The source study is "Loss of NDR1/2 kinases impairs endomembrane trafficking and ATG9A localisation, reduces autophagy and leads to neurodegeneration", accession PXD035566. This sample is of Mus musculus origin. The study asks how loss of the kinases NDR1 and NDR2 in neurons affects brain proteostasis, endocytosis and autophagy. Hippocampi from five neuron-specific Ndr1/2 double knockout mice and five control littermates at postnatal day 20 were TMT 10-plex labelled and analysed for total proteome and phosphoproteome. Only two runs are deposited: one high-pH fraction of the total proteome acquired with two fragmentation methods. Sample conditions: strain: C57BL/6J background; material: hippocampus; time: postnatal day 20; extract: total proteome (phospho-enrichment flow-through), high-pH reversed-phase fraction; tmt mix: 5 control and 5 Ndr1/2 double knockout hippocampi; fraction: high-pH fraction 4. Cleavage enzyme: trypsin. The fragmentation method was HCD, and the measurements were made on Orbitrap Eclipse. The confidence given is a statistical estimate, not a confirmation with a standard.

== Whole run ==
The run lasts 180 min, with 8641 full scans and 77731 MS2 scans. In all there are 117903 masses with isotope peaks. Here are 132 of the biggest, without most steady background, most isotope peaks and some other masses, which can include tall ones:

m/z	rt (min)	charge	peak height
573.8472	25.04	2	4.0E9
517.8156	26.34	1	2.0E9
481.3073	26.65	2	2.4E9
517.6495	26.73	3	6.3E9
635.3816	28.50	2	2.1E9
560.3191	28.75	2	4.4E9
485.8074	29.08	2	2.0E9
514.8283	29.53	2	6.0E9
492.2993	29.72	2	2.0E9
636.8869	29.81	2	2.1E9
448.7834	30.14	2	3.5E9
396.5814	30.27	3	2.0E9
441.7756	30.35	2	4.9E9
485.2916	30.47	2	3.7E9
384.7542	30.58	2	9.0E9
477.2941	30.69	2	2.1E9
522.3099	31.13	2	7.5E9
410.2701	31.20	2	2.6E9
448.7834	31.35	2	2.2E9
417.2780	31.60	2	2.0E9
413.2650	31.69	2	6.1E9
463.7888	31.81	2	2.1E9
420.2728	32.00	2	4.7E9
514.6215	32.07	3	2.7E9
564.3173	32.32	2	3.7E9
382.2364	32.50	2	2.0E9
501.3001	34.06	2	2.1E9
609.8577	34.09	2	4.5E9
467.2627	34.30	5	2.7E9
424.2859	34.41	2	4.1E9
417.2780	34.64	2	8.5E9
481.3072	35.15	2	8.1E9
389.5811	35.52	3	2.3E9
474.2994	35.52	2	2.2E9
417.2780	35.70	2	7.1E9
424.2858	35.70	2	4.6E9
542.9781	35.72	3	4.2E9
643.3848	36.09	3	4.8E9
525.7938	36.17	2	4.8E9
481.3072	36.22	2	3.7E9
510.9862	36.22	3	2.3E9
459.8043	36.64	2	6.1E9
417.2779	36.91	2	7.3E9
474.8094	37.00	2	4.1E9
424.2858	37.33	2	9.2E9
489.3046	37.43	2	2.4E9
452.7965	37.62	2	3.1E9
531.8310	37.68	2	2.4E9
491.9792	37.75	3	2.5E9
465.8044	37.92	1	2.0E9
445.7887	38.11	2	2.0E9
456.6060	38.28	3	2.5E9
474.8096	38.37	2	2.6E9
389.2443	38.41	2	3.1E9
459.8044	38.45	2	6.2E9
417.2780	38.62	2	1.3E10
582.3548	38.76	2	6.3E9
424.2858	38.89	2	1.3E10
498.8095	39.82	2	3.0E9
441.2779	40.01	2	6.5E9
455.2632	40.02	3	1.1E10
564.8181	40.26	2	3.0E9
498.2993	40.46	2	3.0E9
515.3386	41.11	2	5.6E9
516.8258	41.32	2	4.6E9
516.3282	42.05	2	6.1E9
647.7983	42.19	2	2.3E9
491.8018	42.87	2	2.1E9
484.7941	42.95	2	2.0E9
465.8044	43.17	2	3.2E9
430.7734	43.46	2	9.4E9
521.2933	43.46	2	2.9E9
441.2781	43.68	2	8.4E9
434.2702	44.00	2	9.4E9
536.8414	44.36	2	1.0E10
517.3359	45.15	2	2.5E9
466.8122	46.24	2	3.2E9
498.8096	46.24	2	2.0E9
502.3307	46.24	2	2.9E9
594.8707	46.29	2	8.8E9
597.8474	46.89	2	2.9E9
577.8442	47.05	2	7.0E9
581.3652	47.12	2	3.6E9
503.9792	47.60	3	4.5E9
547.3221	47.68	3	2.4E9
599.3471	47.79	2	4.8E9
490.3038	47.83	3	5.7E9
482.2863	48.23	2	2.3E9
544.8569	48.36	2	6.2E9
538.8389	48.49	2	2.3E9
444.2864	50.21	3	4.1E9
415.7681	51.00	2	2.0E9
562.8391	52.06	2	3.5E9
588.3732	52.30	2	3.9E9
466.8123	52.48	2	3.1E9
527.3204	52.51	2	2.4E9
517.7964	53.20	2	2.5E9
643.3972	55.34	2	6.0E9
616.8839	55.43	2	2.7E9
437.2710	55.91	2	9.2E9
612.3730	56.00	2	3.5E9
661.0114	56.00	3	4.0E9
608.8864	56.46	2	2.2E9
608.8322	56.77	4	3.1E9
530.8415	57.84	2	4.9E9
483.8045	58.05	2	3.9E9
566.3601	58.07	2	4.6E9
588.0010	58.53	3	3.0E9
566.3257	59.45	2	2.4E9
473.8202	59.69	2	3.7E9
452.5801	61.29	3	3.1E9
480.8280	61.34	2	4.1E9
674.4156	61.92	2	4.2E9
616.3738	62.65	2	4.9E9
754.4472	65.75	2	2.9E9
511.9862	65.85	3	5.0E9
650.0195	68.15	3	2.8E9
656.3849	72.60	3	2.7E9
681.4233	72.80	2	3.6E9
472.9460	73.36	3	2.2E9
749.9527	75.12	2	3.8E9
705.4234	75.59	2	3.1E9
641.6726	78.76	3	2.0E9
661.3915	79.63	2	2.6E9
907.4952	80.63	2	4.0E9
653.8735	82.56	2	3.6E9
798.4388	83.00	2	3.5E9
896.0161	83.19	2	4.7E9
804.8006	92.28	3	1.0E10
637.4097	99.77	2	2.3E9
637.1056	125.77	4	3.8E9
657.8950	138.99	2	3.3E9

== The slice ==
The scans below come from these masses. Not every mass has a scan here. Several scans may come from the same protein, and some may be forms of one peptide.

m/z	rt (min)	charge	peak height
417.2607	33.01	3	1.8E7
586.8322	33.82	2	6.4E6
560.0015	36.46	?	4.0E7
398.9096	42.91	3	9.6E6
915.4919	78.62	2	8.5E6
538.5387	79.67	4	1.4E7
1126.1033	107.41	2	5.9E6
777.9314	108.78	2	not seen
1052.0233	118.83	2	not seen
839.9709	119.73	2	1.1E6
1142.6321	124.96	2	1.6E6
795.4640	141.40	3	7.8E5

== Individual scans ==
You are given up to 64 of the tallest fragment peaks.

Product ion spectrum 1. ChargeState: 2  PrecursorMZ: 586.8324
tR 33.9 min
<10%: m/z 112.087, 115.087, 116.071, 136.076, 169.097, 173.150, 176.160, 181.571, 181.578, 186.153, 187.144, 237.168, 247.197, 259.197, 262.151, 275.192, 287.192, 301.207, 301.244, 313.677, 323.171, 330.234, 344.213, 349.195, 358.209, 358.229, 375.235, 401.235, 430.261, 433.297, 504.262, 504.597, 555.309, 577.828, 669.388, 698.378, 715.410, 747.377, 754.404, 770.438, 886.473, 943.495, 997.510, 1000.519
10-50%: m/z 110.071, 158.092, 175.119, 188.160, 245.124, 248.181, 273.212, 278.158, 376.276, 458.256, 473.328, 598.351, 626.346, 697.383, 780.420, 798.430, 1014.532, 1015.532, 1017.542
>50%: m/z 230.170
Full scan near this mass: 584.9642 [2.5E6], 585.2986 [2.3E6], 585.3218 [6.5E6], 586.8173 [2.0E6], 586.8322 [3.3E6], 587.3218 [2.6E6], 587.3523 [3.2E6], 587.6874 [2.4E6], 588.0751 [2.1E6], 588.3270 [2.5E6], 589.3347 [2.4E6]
Peak annotations:
  175.119 y1 +R
  262.151 y2 +S
  375.235 y3 +L
  715.410 y7
  358.209 y7 2+
  886.473 y10 +GGG
  287.192 b1 +[TMT6plex]-G
  344.213 b2 +G
  401.235 b3 +G
  458.256 b4 +G
  555.309 b5 +P
  626.346 b6 +A
  697.383 b7 +A
  798.430 b8 +T
  158.092 y1-NH3
  245.124 y2-NH3
  698.378 y7-NH3
  780.420 b8-H2O
  259.197 a1
  430.261 a4
  598.351 a6
  669.388 a7
  770.438 a8
  577.828 prec-H2O 2+
  112.087 imm(R-NH3)
  230.170 whole tag
Peptide: [TMT6plex]-GGGGPAATLSR (high, 99%)
From: Splicing regulator ARVCF (Arvcf, P98203)

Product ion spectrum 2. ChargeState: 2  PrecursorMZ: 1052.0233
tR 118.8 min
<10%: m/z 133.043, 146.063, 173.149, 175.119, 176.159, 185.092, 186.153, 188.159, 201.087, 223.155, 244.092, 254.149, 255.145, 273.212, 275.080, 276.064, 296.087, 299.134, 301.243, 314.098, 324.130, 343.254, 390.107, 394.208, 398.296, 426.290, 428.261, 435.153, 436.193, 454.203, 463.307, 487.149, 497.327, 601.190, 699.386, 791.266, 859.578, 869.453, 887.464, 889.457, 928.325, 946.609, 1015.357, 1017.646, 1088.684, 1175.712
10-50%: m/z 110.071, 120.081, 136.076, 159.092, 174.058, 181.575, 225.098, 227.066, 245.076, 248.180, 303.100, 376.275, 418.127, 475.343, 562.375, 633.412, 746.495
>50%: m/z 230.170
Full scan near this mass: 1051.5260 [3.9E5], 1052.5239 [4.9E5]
Peak annotations:
  376.275 y1 +K[TMT6plex]
  475.343 y2 +V
  562.375 y3 +S
  633.412 y4 +A
  746.495 y5 +L
  859.578 y6 +I
  946.609 y7 +S
  1017.646 y8 +A
  1088.684 y9 +A
  1175.712 y10 +S
  174.058 b1 +[Acetyl]-M
  303.100 b2 +E
  418.127 b3 +D
  791.266 b6 +C[Carbamidomethyl]NV
  928.325 b7 +H
  1015.357 b8 +S
  146.063 a1
  390.107 int DC[Carbamidomethyl]N
  110.071 imm(H)
  133.043 imm(C(cam))
  230.170 whole tag
Peptide: [Acetyl]-MEDC[Carbamidomethyl]NVHSAASILASVK[TMT6plex] (high, 99%)
From: Splicing regulator ARVCF (Arvcf, P98203)

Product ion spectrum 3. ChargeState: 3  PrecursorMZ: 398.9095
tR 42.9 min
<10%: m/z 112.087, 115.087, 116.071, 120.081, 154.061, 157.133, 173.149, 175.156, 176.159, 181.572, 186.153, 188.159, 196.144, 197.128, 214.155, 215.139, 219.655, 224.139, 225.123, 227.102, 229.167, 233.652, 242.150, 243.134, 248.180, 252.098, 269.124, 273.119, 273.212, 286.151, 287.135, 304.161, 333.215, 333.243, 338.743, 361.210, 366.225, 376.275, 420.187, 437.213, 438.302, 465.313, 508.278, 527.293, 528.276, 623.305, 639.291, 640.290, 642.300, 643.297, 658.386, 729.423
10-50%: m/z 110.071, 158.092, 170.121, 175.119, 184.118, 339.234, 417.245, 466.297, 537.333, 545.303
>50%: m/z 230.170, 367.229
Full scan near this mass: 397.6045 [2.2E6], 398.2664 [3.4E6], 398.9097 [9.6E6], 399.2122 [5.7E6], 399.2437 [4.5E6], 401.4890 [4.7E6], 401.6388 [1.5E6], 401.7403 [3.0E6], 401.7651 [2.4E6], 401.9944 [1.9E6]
Peak annotations:
  175.119 y1 +R
  304.161 y2 +E
  417.245 y3 +L
  545.303 y4 +Q
  658.386 y5 +L
  729.423 y6 +A
  367.229 b1 +[TMT6plex]-H
  184.118 b1 2+
  466.297 b2 +V
  233.652 b2 2+
  537.333 b3 +A
  158.092 y1-NH3
  286.151 y2-H2O
  287.135 y2-NH3
  527.293 y4-H2O
  528.276 y4-NH3
  339.234 a1
  438.302 a2
  214.155 int LQ-CO
  215.139 int LE-CO
  225.123 int LE-H2O
  242.150 int LQ
  243.134 int LE
  110.071 imm(H)
  112.087 imm(R-NH3)
  230.170 whole tag
Peptide: [TMT6plex]-HVALQLER (high, 99%)
From: Splicing regulator ARVCF (Arvcf, P98203)

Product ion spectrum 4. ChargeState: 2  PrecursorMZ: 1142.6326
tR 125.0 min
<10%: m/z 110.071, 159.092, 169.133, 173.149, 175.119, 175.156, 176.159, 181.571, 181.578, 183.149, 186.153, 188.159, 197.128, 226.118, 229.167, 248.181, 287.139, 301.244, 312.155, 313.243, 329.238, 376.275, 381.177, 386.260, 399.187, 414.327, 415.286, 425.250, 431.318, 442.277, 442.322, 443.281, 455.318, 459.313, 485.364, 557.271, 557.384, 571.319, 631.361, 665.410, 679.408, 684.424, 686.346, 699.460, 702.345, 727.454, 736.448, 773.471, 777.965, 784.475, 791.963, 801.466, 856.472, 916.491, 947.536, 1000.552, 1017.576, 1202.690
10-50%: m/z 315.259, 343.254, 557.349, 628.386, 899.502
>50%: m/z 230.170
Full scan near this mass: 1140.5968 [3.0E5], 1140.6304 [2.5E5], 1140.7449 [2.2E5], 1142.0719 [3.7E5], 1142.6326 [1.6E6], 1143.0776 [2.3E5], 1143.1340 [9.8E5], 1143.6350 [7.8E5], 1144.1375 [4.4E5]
Peak annotations:
  702.345 y6
  343.254 b1 +[TMT6plex]-L
  442.322 b2 +V
  557.349 b3 +D
  628.386 b4 +A
  727.454 b5 +V
  784.475 b6 +G
  899.502 b7 +D
  1000.552 b8 +T
  679.408 b9 2+ +K[TMT6plex]
  791.963 b11 2+ +PQ
  947.536 b14 2+ +PVD
  315.259 a1
  414.327 a2
  699.460 a5
  312.155 int PVD
  399.187 int PVDS
  631.361 int GDTK[TMT6plex]
  684.424 int TK[TMT6plex]PQ
  159.092 imm(W)
  230.170 whole tag
Peptide: [TMT6plex]-LVDAVGDTK[TMT6plex]PQPVDSWV (high, 99%)
From: Splicing regulator ARVCF (Arvcf, P98203)

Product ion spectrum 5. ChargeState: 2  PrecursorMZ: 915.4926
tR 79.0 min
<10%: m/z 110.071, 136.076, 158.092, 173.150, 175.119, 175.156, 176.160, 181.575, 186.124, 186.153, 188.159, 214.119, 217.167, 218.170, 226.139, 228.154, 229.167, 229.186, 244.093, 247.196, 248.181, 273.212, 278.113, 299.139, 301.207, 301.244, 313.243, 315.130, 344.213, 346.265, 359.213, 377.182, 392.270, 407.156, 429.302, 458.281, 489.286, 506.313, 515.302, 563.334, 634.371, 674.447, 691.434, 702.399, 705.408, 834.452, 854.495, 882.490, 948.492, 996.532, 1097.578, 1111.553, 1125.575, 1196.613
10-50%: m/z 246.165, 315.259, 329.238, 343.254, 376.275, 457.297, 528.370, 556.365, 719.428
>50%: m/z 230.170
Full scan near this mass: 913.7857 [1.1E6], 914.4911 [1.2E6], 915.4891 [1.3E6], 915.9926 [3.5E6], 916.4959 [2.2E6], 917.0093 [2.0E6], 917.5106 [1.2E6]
Peak annotations:
  376.275 y1 +K[TMT6plex]
  634.371 y4 +SGN
  705.408 y5 +A
  834.452 y6 +E
  948.492 y7 +N
  1111.553 y8 +Y
  343.254 b1 +[TMT6plex]-I
  457.297 b2 +N
  556.365 b3 +V
  719.428 b4 +Y
  882.490 b5 +Y
  996.532 b6 +N
  1125.575 b7 +E
  1196.613 b8 +A
  702.399 b4-NH3
  315.259 a1
  429.302 a2
  528.370 a3
  691.434 a4
  854.495 a5
  1097.578 a7
  186.124 int NV-CO
  214.119 int NV
  244.093 int NE
  278.113 int YN
  315.130 int NEA
  377.182 int NVY
  407.156 int YNE
  136.076 imm(Y)
  230.170 whole tag
Peptide: [TMT6plex]-INVYYNEASGNK[TMT6plex] (medium, 75%)

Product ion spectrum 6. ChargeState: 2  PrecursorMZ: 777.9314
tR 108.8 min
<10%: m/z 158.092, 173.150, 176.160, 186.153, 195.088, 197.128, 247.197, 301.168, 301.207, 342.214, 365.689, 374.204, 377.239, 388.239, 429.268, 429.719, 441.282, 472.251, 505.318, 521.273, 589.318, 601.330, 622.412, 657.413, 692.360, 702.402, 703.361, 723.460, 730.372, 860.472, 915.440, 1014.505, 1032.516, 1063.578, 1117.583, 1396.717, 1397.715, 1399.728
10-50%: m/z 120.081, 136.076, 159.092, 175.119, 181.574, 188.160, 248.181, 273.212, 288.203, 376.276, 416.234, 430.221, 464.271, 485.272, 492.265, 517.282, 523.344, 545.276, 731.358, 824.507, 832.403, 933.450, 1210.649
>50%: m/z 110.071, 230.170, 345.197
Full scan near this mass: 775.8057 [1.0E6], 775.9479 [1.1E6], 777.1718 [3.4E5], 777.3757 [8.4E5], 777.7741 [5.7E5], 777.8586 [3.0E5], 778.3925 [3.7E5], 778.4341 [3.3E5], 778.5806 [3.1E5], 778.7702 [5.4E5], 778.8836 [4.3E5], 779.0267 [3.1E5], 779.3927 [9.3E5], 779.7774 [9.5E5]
Peak annotations:
  376.276 y1 +K[TMT6plex]
  523.344 y2 +F
  622.412 y3 +V
  723.460 y4 +T
  824.507 y5 +T
  345.197 b1 +[TMT6plex]-D
  416.234 b2 +A
  545.276 b3 +E
  731.358 b4 +W
  832.403 b5 +T
  933.450 b6 +T
  1032.516 b7 +V
  915.440 b6-H2O
  1014.505 b7-H2O
  388.239 a2
  517.282 a3
  703.361 a4
  120.081 imm(F)
  159.092 imm(W)
  230.170 whole tag
Peptide: [TMT6plex]-DAEWTTVFK[TMT6plex] (high, 99%)
From: Splicing regulator ARVCF (Arvcf, P98203)

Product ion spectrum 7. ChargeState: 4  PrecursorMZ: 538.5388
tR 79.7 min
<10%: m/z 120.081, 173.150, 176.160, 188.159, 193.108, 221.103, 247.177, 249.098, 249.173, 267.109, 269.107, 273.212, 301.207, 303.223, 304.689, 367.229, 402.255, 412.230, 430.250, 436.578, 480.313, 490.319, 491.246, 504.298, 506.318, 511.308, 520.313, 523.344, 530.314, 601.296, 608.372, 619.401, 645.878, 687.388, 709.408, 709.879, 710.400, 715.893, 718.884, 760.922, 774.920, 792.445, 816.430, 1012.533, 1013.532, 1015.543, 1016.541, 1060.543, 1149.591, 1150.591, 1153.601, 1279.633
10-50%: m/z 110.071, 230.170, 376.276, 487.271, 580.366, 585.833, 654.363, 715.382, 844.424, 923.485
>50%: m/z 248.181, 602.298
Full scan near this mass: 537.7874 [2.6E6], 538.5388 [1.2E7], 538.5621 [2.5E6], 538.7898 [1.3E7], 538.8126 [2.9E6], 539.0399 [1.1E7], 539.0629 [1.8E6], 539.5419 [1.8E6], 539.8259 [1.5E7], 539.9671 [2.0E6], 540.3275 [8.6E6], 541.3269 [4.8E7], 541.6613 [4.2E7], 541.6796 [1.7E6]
Peak annotations: nothing assigned
Peptide: unknown

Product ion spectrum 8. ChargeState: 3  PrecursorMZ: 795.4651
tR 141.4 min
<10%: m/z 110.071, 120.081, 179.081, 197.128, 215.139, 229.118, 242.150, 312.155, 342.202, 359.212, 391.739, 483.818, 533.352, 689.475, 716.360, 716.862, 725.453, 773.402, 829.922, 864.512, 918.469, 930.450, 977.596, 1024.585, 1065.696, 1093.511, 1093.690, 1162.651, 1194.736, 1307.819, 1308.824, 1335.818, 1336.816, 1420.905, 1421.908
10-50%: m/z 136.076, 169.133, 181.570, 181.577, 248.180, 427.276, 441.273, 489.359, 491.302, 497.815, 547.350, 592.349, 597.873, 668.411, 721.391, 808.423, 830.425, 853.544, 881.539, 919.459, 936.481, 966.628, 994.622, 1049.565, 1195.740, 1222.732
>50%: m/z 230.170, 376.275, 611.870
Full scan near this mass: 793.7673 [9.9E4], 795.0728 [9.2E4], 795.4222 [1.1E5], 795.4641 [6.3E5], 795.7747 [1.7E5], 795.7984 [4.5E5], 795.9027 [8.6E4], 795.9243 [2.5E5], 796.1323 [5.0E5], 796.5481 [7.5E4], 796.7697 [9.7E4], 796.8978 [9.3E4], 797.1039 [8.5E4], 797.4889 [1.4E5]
Peak annotations:
  376.275 y1 +K[TMT6plex]
  491.302 y2 +D
  592.349 y3 +T
  721.391 y4 +E
  808.423 y5 +S
  936.481 y6 +Q
  1049.565 y7 +L
  1162.651 y8 +L
  359.212 b1 +[TMT6plex]-E
  391.739 b5 2+
  881.539 b6 +V
  441.273 b6 2+
  994.622 b7 +L
  497.815 b7 2+
  1093.690 b8 +V
  547.350 b8 2+
  1222.732 b9 +E
  611.870 b9 2+
  1335.818 b10 +L
  668.411 b10 2+
  918.469 y6-H2O
  919.459 y6-NH3
  864.512 b6-NH3
  977.596 b7-NH3
  853.544 a6
  966.628 a7
  1065.696 a8
  1194.736 a9
  1307.819 a10
  169.133 int PV-CO
  197.128 int PV
  229.118 int VE
  242.150 int LQ
  342.202 int LVE
  230.170 whole tag
  1195.740 a9 13C
  1308.824 a10 13C
  1336.816 b10 13C
Peptide: [TMT6plex]-ERGLPVLVELLQSETDK[TMT6plex] (high, 99%)
From: Splicing regulator ARVCF (Arvcf, P98203)

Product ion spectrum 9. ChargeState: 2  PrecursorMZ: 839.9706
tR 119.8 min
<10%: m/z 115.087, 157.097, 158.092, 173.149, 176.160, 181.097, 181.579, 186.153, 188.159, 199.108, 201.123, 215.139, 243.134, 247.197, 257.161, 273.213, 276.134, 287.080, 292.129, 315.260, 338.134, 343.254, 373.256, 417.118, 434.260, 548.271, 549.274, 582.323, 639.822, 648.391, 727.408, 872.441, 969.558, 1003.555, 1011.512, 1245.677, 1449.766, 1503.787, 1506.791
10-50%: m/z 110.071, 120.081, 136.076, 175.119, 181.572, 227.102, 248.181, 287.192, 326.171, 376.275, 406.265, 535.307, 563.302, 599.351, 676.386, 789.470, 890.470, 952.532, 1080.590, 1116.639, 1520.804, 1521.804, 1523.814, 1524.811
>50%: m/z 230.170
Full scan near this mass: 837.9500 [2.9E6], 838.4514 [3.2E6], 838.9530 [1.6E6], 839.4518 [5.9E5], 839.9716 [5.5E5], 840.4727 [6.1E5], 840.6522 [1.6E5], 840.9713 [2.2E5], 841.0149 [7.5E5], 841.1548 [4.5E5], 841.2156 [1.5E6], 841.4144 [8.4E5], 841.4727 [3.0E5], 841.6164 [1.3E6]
Peak annotations:
  175.119 y1 +R
  373.256 y3 +VV
  599.351 y5 +PE
  727.408 y6 +Q
  890.470 y7 +Y
  1003.555 y8 +L
  1116.639 y9 +L
  1245.677 y10 +E
  287.192 b1 +[TMT6plex]-G
  434.260 b2 +F
  563.302 b3 +E
  676.386 b4 +L
  789.470 b5 +L
  952.532 b6 +Y
  1080.590 b7 +Q
  158.092 y1-NH3
  257.161 y2-NH3
  582.323 y5-NH3
  406.265 a2
  535.307 a3
  648.391 a4
  199.108 int PE-CO
  215.139 int EL-CO
  227.102 int PE
  243.134 int EL
  292.129 int YQ
  326.171 int PEV
  120.081 imm(F)
  136.076 imm(Y)
  230.170 whole tag
Peptide: [TMT6plex]-GFELLYQPEVVR (high, 99%)
From: Splicing regulator ARVCF (Arvcf, P98203)

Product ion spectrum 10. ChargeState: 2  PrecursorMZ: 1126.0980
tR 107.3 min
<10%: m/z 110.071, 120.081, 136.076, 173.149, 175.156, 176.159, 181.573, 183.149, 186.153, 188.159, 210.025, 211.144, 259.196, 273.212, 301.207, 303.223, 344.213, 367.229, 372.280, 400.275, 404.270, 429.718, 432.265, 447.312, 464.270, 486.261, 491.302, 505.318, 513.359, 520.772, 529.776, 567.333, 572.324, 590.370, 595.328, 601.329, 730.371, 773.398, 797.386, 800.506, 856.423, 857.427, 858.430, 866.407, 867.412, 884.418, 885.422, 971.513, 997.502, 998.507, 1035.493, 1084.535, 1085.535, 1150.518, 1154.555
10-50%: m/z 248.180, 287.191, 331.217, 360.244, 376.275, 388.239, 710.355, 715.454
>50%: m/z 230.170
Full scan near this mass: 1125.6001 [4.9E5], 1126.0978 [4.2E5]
Peak annotations:
  376.275 y1 +K[TMT6plex]
  491.302 y2 +D
  590.370 y3 +V
  800.506 y5 +PL
  287.191 b1 +[TMT6plex]-G
  388.239 b2 +T
  572.324 b4 +PS
  773.398 b7 +SGG
  1035.493 b9 +FD
  1150.518 b10 +D
  259.196 a1
  360.244 a2
  120.081 imm(F)
  230.170 whole tag
Peptide: [TMT6plex]-GTPSSGGFDDSTLPLVDK[TMT6plex] (high, 99%)
From: Splicing regulator ARVCF (Arvcf, P98203)
Looks chimeric with: [TMT6plex]-TTYDSSLSSYTVPLEK[TMT6plex] (2+, m/z 1125.10): b2 432.265, y2 505.318, b3 595.328, b4 710.355, y4 715.454, b5 797.386, b6 884.418, b7 997.502, b8 1084.535

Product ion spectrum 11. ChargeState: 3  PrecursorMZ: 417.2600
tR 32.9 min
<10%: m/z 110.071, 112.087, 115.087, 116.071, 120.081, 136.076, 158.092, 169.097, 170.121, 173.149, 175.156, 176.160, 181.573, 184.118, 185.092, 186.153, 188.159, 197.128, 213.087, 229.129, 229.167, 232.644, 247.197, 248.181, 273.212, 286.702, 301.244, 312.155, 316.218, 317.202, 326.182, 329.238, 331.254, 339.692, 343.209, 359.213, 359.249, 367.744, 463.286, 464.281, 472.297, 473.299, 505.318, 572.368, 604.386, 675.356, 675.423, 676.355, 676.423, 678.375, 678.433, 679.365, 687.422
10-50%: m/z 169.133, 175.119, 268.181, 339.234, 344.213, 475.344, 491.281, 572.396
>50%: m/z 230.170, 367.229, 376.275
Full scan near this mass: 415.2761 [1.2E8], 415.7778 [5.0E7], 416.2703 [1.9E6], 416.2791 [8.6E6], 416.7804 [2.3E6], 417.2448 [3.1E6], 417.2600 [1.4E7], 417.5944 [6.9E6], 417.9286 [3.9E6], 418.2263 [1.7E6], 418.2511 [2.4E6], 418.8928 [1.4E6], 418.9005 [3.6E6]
Peak annotations:
  376.275 y1 +K[TMT6plex]
  475.344 y2 +V
  572.396 y3 +P
  286.702 y3 2+
  687.422 y4 +D
  344.213 y4 2+
  367.229 b1 +[TMT6plex]-H
  184.118 b1 2+
  464.281 b2 +P
  232.644 b2 2+
  678.375 b4 +VD
  339.692 b4 2+
  359.249 y1-NH3
  339.234 a1
  169.133 int PV-CO
  185.092 int DP-CO
  197.128 int PV
  213.087 int DP
  312.155 int PVD
  110.071 imm(H)
  230.170 whole tag
Peptide: [TMT6plex]-HPVDPVK[TMT6plex] (high, 99%)
From: Splicing regulator ARVCF (Arvcf, P98203)

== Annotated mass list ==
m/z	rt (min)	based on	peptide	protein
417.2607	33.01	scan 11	[TMT6plex]-HPVDPVK[TMT6plex]	Arvcf
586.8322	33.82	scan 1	[TMT6plex]-GGGGPAATLSR	Arvcf
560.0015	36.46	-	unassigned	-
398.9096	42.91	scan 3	[TMT6plex]-HVALQLER	Arvcf
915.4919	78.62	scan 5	[TMT6plex]-INVYYNEASGNK[TMT6plex] (uncertain)	-
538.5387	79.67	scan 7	unassigned	-
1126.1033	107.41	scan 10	[TMT6plex]-GTPSSGGFDDSTLPLVDK[TMT6plex]	Arvcf
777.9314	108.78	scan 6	[TMT6plex]-DAEWTTVFK[TMT6plex]	Arvcf
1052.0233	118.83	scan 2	[Acetyl]-MEDC[Carbamidomethyl]NVHSAASILASVK[TMT6plex]	Arvcf
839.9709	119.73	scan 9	[TMT6plex]-GFELLYQPEVVR	Arvcf
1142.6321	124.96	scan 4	[TMT6plex]-LVDAVGDTK[TMT6plex]PQPVDSWV	Arvcf
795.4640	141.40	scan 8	[TMT6plex]-ERGLPVLVELLQSETDK[TMT6plex]	Arvcf

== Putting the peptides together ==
- Scans 1, 2, 3, 4, 6, 8, 9, 10 and 11: 9 peptides of Splicing regulator ARVCF (Arvcf, P98203). These scans cover residues 1-17, 36-43, 172-182, 371-377, 514-522, 655-666, 709-725, 861-878 and 946-962 of its 962 residues.